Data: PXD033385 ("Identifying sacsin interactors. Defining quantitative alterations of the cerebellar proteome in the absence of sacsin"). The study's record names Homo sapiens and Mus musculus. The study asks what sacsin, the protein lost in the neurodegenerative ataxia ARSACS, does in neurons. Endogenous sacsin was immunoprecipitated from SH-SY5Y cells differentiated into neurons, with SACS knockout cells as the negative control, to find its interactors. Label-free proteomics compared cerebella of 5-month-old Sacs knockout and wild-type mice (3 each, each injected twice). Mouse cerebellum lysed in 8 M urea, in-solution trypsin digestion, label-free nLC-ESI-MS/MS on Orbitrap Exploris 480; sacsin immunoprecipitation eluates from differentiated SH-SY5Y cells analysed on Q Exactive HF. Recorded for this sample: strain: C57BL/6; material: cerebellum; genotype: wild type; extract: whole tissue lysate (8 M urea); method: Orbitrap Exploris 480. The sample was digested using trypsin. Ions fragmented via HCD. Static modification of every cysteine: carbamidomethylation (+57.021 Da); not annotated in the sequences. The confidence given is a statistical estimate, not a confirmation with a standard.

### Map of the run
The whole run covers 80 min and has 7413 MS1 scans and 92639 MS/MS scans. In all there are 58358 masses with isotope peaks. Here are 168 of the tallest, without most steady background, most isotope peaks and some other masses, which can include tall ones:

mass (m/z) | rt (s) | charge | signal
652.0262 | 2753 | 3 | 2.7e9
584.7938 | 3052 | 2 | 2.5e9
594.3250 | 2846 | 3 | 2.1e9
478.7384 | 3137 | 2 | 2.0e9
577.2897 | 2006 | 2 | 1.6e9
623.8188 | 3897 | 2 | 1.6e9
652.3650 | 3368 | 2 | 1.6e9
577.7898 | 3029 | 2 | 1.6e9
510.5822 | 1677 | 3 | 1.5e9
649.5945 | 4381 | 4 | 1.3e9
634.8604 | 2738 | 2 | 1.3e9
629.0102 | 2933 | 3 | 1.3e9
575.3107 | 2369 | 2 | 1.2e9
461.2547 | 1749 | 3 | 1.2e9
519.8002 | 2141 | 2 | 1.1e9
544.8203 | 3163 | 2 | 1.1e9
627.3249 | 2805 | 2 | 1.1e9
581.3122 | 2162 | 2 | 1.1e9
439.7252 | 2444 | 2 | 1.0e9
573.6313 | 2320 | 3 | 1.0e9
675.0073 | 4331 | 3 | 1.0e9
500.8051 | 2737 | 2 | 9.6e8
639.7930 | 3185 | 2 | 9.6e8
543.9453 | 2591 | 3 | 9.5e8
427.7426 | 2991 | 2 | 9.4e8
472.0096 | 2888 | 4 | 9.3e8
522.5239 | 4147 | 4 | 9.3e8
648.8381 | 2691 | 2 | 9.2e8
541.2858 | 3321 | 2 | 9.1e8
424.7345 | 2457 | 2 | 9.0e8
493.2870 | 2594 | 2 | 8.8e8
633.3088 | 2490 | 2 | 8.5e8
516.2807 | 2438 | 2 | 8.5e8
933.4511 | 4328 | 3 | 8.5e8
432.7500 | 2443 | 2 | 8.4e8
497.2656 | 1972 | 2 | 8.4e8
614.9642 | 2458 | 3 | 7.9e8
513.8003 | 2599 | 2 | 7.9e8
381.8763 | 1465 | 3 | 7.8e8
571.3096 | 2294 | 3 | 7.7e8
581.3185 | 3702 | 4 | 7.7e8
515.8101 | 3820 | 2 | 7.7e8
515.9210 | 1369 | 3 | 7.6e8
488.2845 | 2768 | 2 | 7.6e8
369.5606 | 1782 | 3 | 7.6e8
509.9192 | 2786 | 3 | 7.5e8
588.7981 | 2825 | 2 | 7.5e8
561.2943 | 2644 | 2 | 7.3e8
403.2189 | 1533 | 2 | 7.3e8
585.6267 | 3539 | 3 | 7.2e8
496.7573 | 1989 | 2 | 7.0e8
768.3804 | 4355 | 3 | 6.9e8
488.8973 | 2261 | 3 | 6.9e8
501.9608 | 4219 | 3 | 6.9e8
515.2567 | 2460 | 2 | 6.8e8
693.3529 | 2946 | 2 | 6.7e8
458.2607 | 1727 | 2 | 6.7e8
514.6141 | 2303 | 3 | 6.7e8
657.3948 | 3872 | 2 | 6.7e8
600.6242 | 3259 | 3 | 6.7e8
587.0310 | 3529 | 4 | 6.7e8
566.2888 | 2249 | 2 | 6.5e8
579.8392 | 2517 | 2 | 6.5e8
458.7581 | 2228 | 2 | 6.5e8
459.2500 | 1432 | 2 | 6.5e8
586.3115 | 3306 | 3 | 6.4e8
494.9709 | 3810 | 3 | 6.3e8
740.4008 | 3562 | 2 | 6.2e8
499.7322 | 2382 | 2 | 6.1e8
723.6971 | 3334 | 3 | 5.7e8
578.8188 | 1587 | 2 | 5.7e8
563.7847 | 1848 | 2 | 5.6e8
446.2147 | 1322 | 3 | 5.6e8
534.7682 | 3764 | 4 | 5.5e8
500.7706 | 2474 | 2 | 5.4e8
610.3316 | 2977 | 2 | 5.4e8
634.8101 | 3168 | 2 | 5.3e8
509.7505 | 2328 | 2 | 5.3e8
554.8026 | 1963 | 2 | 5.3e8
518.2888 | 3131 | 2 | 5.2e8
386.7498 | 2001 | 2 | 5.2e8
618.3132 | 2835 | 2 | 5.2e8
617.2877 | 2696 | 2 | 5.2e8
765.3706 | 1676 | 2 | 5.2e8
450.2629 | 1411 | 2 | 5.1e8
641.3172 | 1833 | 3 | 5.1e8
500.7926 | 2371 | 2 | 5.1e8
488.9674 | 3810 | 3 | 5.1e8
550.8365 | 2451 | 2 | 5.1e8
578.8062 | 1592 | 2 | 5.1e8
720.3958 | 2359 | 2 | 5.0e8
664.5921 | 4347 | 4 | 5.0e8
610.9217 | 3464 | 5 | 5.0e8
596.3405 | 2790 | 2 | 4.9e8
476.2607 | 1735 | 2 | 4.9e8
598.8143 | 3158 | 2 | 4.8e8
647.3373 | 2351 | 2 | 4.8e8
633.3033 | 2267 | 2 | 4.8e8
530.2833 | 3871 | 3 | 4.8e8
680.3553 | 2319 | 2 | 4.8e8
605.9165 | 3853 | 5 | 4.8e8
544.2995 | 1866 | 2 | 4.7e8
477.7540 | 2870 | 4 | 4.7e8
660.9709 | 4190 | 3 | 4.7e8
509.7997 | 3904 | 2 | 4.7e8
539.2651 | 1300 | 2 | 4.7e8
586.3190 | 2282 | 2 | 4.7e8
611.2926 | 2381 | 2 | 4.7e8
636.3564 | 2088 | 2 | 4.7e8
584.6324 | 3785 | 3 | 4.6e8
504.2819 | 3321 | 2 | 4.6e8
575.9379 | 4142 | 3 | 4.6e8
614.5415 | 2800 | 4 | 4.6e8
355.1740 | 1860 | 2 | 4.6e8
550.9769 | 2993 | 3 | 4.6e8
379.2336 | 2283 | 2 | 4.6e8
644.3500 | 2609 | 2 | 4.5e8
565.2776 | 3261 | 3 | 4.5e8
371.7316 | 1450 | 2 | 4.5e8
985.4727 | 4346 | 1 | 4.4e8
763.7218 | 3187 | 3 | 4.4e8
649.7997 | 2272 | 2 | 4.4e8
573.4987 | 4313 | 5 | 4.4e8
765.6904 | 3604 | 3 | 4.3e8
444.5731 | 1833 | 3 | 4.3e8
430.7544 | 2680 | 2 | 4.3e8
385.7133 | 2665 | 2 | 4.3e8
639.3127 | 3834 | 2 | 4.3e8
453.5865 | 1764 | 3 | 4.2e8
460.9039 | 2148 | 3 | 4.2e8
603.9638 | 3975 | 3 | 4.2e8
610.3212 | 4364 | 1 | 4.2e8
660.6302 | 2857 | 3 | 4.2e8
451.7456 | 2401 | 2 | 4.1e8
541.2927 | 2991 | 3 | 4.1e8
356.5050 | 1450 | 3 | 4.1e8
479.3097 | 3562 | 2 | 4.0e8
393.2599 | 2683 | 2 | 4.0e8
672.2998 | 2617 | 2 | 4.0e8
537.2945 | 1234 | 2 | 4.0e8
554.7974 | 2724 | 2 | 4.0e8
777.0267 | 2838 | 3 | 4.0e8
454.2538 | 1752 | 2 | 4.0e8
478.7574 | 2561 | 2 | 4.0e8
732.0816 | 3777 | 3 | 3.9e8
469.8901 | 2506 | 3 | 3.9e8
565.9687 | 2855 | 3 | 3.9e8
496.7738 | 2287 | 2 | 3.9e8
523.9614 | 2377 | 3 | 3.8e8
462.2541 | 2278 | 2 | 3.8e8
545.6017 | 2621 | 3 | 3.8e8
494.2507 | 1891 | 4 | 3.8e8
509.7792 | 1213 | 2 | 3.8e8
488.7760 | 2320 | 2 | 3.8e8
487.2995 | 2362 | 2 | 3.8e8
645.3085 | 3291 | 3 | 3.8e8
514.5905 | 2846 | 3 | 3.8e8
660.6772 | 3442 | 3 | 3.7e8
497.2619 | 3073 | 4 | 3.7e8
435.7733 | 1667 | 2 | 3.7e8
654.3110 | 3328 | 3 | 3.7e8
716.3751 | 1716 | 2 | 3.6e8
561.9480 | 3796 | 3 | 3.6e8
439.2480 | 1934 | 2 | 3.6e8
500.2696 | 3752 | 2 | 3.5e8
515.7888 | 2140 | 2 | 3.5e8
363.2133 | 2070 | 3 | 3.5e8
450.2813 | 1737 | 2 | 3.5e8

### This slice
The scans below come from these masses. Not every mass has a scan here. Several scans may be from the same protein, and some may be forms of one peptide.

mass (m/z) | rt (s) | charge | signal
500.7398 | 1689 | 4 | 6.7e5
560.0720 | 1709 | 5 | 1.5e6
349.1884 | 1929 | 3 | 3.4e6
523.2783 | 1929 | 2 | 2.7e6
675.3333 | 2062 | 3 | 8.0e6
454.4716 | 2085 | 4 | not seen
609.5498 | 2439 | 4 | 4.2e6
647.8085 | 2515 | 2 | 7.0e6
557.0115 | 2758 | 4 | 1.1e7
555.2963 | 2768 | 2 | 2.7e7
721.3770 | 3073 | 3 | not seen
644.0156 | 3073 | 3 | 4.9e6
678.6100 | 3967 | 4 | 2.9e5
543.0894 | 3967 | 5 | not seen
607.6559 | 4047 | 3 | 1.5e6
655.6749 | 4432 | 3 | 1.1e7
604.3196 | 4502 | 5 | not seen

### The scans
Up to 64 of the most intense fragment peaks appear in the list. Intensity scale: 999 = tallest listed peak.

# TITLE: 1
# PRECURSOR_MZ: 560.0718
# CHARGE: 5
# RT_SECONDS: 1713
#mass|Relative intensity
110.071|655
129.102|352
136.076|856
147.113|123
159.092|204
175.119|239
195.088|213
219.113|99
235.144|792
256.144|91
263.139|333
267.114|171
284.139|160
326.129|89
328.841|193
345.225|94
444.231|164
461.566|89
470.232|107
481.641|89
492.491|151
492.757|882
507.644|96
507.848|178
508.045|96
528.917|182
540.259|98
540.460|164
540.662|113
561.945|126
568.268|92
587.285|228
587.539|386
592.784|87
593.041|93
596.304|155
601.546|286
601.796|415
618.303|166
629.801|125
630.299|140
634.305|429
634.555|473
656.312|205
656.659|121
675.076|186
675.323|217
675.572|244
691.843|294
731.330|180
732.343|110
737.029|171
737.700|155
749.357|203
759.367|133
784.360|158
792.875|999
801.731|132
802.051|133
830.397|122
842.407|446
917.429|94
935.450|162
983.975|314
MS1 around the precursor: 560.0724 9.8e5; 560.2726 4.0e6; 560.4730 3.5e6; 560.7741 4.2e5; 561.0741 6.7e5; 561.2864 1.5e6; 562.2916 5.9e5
Best match: VYMGHGGKPWVSDFNHPHYQAGRR (99%)
From: Cytosolic non-specific dipeptidase (Cndp2, Q9D1A2)
Fragment ions: 175.119 -> y1, 444.231 -> y7^2+, 492.757 -> y8^2+, 328.841 -> y8^3+, 618.303 -> y10^2+, 691.843 -> y11^2+, 461.566 -> y11^3+, 749.357 -> y12^2+, 792.875 -> y13^2+, 528.917 -> y13^3+, 842.407 -> y14^2+, 561.945 -> y14^3+, 935.450 -> y15^2+, 983.975 -> y16^2+, 656.312 -> y16^3+, 737.029 -> y19^3+, 801.731 -> y21^3+, 507.644 -> y22^5+, 540.259 -> y23^5+, 263.139 -> b2, 830.397 -> b8, 784.360 -> y13-NH3^2+, 235.144 -> a2, 195.088 -> int. GH, 256.144 -> int. PW-CO, 284.139 -> int. PW, 326.129 -> int. MGH, 110.071 -> immonium H, 136.076 -> immonium Y, 159.092 -> immonium W, 507.848 -> y22^5+ isotope, 508.045 -> y22^5+ 2nd isotope, 540.460 -> y23^5+ isotope, 540.662 -> y23^5+ 2nd isotope

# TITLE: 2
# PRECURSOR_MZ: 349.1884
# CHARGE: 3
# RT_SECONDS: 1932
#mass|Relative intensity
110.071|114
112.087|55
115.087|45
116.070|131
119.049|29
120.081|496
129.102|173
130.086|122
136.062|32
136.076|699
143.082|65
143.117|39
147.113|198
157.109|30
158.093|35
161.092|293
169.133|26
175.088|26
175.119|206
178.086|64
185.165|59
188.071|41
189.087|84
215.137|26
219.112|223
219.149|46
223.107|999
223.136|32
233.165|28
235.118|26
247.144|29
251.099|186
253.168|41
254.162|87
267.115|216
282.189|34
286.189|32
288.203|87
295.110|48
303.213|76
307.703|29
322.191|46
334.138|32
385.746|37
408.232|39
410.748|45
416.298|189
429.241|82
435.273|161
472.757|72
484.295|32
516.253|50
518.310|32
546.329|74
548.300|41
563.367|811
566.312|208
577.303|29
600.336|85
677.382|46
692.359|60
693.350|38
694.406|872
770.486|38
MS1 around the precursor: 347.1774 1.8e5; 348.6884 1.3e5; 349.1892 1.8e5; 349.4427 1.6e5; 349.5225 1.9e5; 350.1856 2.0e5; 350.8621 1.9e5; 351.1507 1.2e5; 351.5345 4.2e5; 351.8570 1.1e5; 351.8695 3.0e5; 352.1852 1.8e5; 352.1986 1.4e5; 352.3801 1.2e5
Best match: TSYMFLRK (99%)
From: [Pyruvate dehydrogenase (acetyl-transferring)] kinase isozyme 3, mitochondrial (Pdk3, Q922H2)
Fragment ions: 147.113 -> y1, 303.213 -> y2, 416.298 -> y3, 563.367 -> y4, 282.189 -> y4^2+, 694.406 -> y5, 429.241 -> y6^2+, 472.757 -> y7^2+, 189.087 -> b2, 129.102 -> y1-H2O, 130.086 -> y1-NH3, 286.189 -> y2-NH3, 677.382 -> y5-NH3, 334.138 -> b3-H2O, 161.092 -> a2, 267.115 -> int. YM-CO, 295.110 -> int. YM, 548.300 -> int. MFLR, 112.087 -> immonium R-NH3, 120.081 -> immonium F, 136.076 -> immonium Y

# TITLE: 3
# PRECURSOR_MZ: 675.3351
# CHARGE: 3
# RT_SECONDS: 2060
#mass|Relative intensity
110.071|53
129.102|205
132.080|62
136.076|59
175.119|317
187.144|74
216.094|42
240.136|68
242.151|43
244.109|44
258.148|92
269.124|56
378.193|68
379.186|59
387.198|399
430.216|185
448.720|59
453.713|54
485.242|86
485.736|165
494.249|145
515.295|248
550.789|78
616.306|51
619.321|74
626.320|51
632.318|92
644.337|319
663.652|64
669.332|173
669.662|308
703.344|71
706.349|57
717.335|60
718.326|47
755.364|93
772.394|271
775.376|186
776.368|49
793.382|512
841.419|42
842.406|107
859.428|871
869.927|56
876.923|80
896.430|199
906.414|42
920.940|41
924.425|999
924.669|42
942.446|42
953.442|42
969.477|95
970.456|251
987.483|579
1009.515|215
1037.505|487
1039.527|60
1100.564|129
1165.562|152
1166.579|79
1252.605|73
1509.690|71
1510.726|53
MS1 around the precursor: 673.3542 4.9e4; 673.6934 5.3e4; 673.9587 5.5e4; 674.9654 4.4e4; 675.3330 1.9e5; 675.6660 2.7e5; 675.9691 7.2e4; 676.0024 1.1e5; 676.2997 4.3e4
Best match: ERYGISSMIQSQEKPDR (99%)
From: Aspartate--tRNA ligase, cytoplasmic (Dars1, Q922B2)
Fragment ions: 175.119 -> y1, 387.198 -> y3, 515.295 -> y4, 258.148 -> y4^2+, 644.337 -> y5, 772.394 -> y6, 859.428 -> y7, 430.216 -> y7^2+, 987.483 -> y8, 494.249 -> y8^2+, 1100.564 -> y9, 550.789 -> y9^2+, 616.306 -> y10^2+, 703.344 -> y12^2+, 869.927 -> y15^2+, 632.318 -> y16^3+, 619.321 -> b5, 706.349 -> b6, 793.382 -> b7, 924.425 -> b8, 1037.505 -> b9, 1165.562 -> b10, 1252.605 -> b11, 1509.690 -> b13, 755.364 -> b13^2+, 626.320 -> y5-H2O, 378.193 -> y6-NH3^2+, 841.419 -> y7-H2O, 842.406 -> y7-NH3, 969.477 -> y8-H2O, 970.456 -> y8-NH3, 485.242 -> y8-H2O^2+, 485.736 -> y8-NH3^2+, 269.124 -> b2-NH3, 775.376 -> b7-H2O, 776.368 -> b7-NH3, 906.414 -> b8-H2O, 453.713 -> b8-H2O^2+, 896.430 -> a8, 1009.515 -> a9, 669.332 -> p-H2O^3+, 669.662 -> p-NH3^3+, 242.151 -> int. IQ, 136.076 -> immonium Y

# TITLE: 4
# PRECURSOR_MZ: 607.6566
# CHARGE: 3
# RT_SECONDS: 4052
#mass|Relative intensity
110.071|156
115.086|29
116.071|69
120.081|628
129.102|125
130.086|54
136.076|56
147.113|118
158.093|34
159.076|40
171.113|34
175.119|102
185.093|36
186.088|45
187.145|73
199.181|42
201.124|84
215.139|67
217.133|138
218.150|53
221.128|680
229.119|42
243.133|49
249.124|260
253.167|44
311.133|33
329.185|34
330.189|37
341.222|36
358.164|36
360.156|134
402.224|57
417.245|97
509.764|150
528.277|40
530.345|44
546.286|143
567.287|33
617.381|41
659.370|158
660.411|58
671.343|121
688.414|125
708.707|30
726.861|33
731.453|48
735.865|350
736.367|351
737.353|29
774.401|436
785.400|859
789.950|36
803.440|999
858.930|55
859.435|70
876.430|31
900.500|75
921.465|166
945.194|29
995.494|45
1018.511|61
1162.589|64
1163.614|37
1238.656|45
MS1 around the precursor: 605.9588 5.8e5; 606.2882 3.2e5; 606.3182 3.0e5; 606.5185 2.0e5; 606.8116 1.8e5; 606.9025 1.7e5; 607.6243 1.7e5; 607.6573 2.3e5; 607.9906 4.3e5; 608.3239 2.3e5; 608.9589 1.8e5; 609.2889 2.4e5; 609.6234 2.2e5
Best match: IRLFSADPFDLEAQAK (99%)
From: Protein DDI1 homolog 2 (Ddi2, A2ADY9)
Fragment ions: 147.113 -> y1, 218.150 -> y2, 417.245 -> y4, 546.286 -> y5, 659.370 -> y6, 330.189 -> y6^2+, 774.401 -> y7, 921.465 -> y8, 1018.511 -> y9, 509.764 -> y9^2+, 530.345 -> b4, 617.381 -> b5, 688.414 -> b6, 803.440 -> b7, 402.224 -> b7^2+, 900.500 -> b8, 1162.589 -> b10, 129.102 -> y1-H2O, 130.086 -> y1-NH3, 201.124 -> y2-NH3, 329.185 -> y3-NH3, 528.277 -> y5-H2O, 253.167 -> b2-NH3, 159.076 -> int. SA, 215.139 -> int. LE-CO, 229.119 -> int. DL, 243.133 -> int. LE, 358.164 -> int. DLE, 360.156 -> int. DPF, 120.081 -> immonium F

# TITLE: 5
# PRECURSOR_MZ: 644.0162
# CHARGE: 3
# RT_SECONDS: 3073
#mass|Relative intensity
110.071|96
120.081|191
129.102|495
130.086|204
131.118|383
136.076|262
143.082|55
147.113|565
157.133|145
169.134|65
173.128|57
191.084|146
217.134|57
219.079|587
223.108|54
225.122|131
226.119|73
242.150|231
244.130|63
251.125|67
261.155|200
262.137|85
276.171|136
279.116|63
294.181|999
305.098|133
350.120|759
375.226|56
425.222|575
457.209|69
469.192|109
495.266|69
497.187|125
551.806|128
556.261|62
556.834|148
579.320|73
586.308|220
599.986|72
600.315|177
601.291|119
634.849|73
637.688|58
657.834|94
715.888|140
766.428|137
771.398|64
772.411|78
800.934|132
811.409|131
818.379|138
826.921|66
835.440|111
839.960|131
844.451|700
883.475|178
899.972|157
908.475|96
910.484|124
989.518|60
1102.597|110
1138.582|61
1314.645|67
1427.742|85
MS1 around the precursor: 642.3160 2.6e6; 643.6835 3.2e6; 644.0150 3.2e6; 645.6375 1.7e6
Best match: LQSGICHLFRETLINK isolated at M+1 (90%)
From: Aspartate--tRNA ligase, cytoplasmic (Dars1, Q922B2)
Fragment ions: 147.113 -> y1, 261.155 -> y2, 715.888 -> y11^2+, 800.934 -> y13^2+, 844.451 -> y14^2+, 908.475 -> y15^2+, 242.150 -> b2, 129.102 -> y1-H2O, 130.086 -> y1-NH3, 244.130 -> y2-NH3, 835.440 -> y14-H2O^2+, 899.972 -> y15-NH3^2+, 225.122 -> b2-NH3, 110.071 -> immonium H, 120.081 -> immonium F

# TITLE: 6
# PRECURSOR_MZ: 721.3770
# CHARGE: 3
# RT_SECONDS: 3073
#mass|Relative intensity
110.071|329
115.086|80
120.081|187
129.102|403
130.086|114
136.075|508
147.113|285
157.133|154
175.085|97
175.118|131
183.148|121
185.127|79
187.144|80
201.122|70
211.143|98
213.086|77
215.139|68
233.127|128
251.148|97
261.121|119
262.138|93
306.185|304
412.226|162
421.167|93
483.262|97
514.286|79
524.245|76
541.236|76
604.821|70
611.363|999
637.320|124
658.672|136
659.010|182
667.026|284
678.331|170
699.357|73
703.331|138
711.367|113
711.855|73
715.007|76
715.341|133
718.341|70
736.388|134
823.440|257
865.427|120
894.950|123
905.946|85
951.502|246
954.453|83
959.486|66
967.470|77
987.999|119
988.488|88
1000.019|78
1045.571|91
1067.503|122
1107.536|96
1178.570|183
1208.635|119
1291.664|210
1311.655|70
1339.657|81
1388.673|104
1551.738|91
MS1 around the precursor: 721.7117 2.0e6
Best match: YPLAVRPFYTMPDPRNPK (90%)
From: Aspartate--tRNA ligase, cytoplasmic (Dars1, Q922B2)
Fragment ions: 147.113 -> y1, 611.363 -> y5, 306.185 -> y5^2+, 823.440 -> y7, 412.226 -> y7^2+, 894.950 -> y15^2+, 951.502 -> y16^2+, 1000.019 -> y17^2+, 261.121 -> b2, 1208.635 -> b10, 604.821 -> b10^2+, 1339.657 -> b11, 1551.738 -> b13, 129.102 -> y1-H2O, 130.086 -> y1-NH3, 233.127 -> a2, 120.081 -> immonium F, 136.075 -> immonium Y

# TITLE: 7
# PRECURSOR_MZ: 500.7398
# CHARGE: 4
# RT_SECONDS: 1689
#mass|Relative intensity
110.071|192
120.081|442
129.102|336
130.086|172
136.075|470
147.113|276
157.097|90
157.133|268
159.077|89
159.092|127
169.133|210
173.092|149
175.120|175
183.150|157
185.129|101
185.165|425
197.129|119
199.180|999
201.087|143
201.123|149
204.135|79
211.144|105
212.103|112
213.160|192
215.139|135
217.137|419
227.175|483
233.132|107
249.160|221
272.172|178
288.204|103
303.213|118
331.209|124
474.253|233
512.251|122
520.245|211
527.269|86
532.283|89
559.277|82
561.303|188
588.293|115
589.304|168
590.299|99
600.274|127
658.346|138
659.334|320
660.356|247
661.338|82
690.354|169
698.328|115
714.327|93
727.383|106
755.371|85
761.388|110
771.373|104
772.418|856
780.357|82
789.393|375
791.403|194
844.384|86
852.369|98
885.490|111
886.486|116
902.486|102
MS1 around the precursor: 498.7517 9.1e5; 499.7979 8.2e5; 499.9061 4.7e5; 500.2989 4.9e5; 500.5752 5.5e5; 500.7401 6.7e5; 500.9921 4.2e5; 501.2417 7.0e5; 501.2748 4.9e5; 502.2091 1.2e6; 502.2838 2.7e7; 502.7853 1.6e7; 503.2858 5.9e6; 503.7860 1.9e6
Best match: ALQESSHREWGQEMVGR (90%)
From: Synaptic vesicle 2-related protein (Svop, Q8BFT9)
Fragment ions: 175.120 -> y1, 331.209 -> y3, 520.245 -> y13^3+, 844.384 -> y14^2+, 185.129 -> b2, 157.133 -> a2, 110.071 -> immonium H, 159.092 -> immonium W

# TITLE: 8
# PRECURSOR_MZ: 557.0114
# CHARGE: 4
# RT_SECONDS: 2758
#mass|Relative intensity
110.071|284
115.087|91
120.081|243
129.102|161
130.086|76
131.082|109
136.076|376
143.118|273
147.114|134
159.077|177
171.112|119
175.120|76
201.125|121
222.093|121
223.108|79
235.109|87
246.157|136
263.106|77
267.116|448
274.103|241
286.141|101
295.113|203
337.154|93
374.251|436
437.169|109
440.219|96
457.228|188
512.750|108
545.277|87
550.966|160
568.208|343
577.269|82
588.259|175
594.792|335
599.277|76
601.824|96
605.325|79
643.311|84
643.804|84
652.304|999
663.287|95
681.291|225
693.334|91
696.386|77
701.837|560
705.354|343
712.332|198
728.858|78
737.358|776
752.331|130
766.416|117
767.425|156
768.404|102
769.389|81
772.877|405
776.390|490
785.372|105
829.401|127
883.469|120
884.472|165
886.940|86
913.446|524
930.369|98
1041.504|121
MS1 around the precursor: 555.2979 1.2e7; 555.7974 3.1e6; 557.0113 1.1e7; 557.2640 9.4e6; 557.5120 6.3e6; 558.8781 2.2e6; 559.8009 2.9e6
Best match: MYSADLAAVDFQHASEDARK (99%)
From: Leukocyte elastase inhibitor B (Serpinb1b, Q8VHP7)
Fragment ions: 147.114 -> y1, 374.251 -> y3, 705.354 -> y6, 776.390 -> y7, 913.446 -> y8, 457.228 -> y8^2+, 1041.504 -> y9, 594.792 -> y10^2+, 652.304 -> y11^2+, 701.837 -> y12^2+, 737.358 -> y13^2+, 772.877 -> y14^2+, 886.940 -> y16^2+, 295.113 -> b2, 568.208 -> b5, 681.291 -> b6, 752.331 -> b7, 129.102 -> y1-H2O, 130.086 -> y1-NH3, 512.750 -> y9-NH3^2+, 693.334 -> y12-NH3^2+, 663.287 -> b6-H2O, 267.116 -> a2, 131.082 -> int. SA-CO, 143.118 -> int. AV-CO, 159.077 -> int. SA, 171.112 -> int. AV, 274.103 -> int. SAD, 286.141 -> int. AVD, 437.169 -> int. YSAD, 110.071 -> immonium H, 120.081 -> immonium F, 136.076 -> immonium Y

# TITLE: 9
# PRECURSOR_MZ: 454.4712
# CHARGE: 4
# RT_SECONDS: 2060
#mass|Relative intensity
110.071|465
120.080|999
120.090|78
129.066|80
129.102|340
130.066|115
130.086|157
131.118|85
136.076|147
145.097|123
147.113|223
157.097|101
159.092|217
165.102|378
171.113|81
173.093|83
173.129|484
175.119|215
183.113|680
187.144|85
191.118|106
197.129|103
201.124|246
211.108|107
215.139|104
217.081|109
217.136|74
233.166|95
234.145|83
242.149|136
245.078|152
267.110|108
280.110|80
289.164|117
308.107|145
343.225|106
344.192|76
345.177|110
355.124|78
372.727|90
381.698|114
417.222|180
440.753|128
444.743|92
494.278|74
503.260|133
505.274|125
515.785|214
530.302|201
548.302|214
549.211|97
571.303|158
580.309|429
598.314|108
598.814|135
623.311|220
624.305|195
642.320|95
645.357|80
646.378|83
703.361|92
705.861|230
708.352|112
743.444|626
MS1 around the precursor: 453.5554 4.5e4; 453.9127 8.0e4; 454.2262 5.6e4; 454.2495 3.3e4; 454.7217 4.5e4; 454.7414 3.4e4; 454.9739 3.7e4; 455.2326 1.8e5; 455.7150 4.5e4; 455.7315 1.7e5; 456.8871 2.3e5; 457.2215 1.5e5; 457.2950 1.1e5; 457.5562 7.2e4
Best match: FCPSGAWEHPETLRK (99%)
From: General transcription factor 3C polypeptide 2 (Gtf3c2, Q8BL74)
Fragment ions: 147.113 -> y1, 743.444 -> y6, 440.753 -> y7^2+, 505.274 -> y8^2+, 598.314 -> y9^2+, 705.861 -> y12^2+, 503.260 -> y13^3+, 308.107 -> b2, 549.211 -> b5, 129.102 -> y1-H2O, 130.086 -> y1-NH3, 280.110 -> a2, 110.071 -> immonium H, 120.080 -> immonium F, 159.092 -> immonium W, 598.814 -> y9^2+ isotope

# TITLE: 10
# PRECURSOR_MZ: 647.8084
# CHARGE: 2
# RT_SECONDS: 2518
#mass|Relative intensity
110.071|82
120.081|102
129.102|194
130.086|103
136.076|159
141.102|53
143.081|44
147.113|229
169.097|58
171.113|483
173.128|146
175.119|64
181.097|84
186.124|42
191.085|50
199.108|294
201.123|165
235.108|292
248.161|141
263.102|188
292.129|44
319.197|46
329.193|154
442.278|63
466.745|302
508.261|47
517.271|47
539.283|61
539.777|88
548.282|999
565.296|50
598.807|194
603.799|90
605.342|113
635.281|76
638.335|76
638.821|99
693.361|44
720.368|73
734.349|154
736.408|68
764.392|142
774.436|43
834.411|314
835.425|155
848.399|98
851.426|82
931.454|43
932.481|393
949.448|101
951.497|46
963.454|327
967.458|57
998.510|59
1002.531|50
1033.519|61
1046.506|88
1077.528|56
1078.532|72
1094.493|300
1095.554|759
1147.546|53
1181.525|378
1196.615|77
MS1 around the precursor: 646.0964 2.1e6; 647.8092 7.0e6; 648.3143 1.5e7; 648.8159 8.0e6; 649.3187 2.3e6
Best match: ISMENDYLGPR (99%)
From: Junction-mediating and -regulatory protein (Jmy, Q9QXM1)
Fragment ions: 175.119 -> y1, 329.193 -> y3, 442.278 -> y4, 605.342 -> y5, 720.368 -> y6, 834.411 -> y7, 963.454 -> y8, 1094.493 -> y9, 1181.525 -> y10, 201.123 -> b2, 173.128 -> a2, 136.076 -> immonium Y

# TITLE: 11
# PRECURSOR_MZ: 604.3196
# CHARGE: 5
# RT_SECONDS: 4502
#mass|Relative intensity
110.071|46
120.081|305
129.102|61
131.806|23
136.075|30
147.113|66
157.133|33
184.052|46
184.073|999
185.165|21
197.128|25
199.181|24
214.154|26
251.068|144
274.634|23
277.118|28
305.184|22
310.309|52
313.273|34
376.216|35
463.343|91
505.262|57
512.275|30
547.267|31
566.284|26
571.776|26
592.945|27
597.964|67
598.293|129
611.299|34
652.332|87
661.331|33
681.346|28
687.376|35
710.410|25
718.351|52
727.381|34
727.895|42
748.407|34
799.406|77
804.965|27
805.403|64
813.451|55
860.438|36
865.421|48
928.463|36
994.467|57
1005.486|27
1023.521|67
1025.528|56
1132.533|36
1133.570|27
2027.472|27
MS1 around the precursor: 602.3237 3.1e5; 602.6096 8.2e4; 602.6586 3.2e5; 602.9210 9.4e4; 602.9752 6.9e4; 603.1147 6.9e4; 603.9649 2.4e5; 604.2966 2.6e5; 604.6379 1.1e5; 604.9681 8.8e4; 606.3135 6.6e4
Best match: no peptide assigned

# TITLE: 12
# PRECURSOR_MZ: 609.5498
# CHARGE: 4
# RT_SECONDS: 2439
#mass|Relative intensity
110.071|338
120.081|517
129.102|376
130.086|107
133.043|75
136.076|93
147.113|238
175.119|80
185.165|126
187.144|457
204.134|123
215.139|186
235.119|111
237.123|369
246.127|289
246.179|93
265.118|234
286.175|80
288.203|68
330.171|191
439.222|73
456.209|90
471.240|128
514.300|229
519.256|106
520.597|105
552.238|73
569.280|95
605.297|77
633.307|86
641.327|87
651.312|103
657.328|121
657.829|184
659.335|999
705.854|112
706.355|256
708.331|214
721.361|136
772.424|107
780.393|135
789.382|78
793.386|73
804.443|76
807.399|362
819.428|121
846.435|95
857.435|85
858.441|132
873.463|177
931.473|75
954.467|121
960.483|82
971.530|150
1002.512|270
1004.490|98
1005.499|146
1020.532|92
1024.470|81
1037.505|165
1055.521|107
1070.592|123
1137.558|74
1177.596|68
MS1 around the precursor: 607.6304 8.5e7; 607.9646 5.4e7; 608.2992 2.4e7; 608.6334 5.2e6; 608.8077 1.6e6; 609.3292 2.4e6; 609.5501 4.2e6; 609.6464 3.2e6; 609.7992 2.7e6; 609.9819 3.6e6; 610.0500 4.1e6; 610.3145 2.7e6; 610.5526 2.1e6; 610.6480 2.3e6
Best match: CICNHLSLATKLDEEHPELR (90%)
From: Secernin-1 (Scrn1, Q9CZC8)
Fragment ions: 175.119 -> y1, 288.203 -> y2, 514.300 -> y4, 780.393 -> y6, 1024.470 -> y8, 1137.558 -> y9, 569.280 -> y9^2+, 819.428 -> y14^2+, 721.361 -> y18^3+, 471.240 -> b12^3+, 133.043 -> a1, 246.127 -> a2, 605.297 -> p-NH3^4+, 286.175 -> int. LAT, 110.071 -> immonium H
Further peaks fit a co-eluting peptide: EGHEVVGVFTIPDKDGK, 3+, precursor 609.65. Ions: 147.113 -> y1, 204.134 -> y2, 552.238 -> b5, 651.312 -> b6, 659.335 -> y6, 708.331 -> b7, 772.424 -> y7, 807.399 -> b8, 873.463 -> y8, 954.467 -> b9, 1020.532 -> y9, 1055.521 -> b10

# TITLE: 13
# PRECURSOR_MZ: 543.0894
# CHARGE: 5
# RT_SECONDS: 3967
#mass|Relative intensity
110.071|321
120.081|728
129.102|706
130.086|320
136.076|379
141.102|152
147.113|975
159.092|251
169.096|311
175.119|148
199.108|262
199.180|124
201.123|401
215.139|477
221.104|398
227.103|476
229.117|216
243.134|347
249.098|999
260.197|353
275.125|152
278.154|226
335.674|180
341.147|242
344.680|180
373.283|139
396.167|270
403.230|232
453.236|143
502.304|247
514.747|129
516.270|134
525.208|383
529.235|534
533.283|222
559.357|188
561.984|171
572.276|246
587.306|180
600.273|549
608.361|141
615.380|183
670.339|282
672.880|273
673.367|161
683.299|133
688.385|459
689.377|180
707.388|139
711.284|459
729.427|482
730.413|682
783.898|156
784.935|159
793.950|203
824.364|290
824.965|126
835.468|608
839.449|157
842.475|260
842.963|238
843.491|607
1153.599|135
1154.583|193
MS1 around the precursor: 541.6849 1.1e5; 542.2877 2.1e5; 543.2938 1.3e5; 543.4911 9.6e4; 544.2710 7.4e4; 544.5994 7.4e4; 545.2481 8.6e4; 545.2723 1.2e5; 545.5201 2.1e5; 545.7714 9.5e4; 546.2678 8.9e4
Best match: HHLGAATPENPEIELLRLELAEMK (90%)
From: c-Myc-binding protein (Mycbp, Q9EQS3)
Fragment ions: 147.113 -> y1, 278.154 -> y2, 608.361 -> y10^2+, 672.880 -> y11^2+, 729.427 -> y12^2+, 793.950 -> y13^2+, 842.475 -> y14^2+, 561.984 -> y14^3+, 275.125 -> b2, 516.270 -> b5, 587.306 -> b6, 344.680 -> b7^2+, 514.747 -> b10^2+, 129.102 -> y1-H2O, 130.086 -> y1-NH3, 784.935 -> y13-H2O^2+, 1153.599 -> y21-H2O^2+, 670.339 -> b7-H2O, 335.674 -> b7-H2O^2+, 341.147 -> int. PEN, 110.071 -> immonium H

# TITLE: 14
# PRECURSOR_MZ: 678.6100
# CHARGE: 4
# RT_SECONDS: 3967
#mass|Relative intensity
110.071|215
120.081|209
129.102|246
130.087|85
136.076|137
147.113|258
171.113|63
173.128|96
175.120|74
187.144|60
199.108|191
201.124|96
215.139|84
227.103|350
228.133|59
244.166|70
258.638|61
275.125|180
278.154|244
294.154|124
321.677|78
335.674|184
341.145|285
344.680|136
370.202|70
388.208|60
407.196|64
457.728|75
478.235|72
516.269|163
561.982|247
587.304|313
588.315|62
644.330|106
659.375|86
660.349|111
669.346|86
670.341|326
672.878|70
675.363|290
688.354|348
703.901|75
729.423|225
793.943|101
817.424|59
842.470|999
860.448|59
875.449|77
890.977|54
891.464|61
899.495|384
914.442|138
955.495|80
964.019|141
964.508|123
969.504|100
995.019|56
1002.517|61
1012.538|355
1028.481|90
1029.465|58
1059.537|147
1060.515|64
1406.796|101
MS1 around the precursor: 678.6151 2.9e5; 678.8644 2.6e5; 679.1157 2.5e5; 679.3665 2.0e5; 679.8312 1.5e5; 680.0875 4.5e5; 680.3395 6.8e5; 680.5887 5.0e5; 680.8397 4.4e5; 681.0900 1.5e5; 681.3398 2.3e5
The same neutral mass as scan 13, in a different charge state and at about the same time. Shared peaks include scan 13's b7^2+, y1, y2, y11^2+, y12^2+, y13^2+, y14^2+ and y14^3+.
Best match: HHLGAATPENPEIELLRLELAEMK (99%)
From: c-Myc-binding protein (Mycbp, Q9EQS3)
Fragment ions: 147.113 -> y1, 278.154 -> y2, 407.196 -> y3, 478.235 -> y4, 672.878 -> y11^2+, 729.423 -> y12^2+, 793.943 -> y13^2+, 842.470 -> y14^2+, 561.982 -> y14^3+, 899.495 -> y15^2+, 964.019 -> y16^2+, 1012.538 -> y17^2+, 675.363 -> y17^3+, 275.125 -> b2, 388.208 -> b3, 516.269 -> b5, 258.638 -> b5^2+, 587.304 -> b6, 294.154 -> b6^2+, 688.354 -> b7, 344.680 -> b7^2+, 914.442 -> b9, 457.728 -> b9^2+, 1028.481 -> b10, 129.102 -> y1-H2O, 130.087 -> y1-NH3, 890.977 -> y15-NH3^2+, 955.495 -> y16-NH3^2+, 370.202 -> b3-H2O, 670.341 -> b7-H2O, 335.674 -> b7-H2O^2+, 171.113 -> int. LG, 199.108 -> int. TP, 227.103 -> int. PE, 341.145 -> int. PEN, 110.071 -> immonium H

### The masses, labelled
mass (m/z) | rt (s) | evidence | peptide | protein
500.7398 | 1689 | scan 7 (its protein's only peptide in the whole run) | ALQESSHREWGQEMVGR | Svop (rests on one peptide)
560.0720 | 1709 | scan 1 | VYMGHGGKPWVSDFNHPHYQAGRR | Cndp2
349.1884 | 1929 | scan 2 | TSYMFLRK | Pdk3
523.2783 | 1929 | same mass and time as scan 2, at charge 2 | TSYMFLRK | Pdk3
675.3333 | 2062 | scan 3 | ERYGISSMIQSQEKPDR | Dars1
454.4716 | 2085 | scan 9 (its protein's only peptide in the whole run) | FCPSGAWEHPETLRK | Gtf3c2 (rests on one peptide)
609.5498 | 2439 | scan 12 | CICNHLSLATKLDEEHPELR | Scrn1
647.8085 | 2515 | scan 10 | ISMENDYLGPR | Jmy
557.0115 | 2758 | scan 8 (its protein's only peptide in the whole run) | MYSADLAAVDFQHASEDARK | Serpinb1b (rests on one peptide)
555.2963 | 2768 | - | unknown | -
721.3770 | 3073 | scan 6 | YPLAVRPFYTMPDPRNPK | Dars1
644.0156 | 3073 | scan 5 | LQSGICHLFRETLINK isolated at M+1 | Dars1
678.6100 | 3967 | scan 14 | HHLGAATPENPEIELLRLELAEMK | Mycbp
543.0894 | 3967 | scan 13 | HHLGAATPENPEIELLRLELAEMK | Mycbp
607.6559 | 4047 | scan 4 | IRLFSADPFDLEAQAK | Ddi2
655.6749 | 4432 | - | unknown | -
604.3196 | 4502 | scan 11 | unknown | -

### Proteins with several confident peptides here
- Scans 3, 5 and 6: 3 peptides of Aspartate--tRNA ligase, cytoplasmic (Dars1, Q922B2). These scans cover residues 27-43, 198-213 and 394-411 of its 501 residues.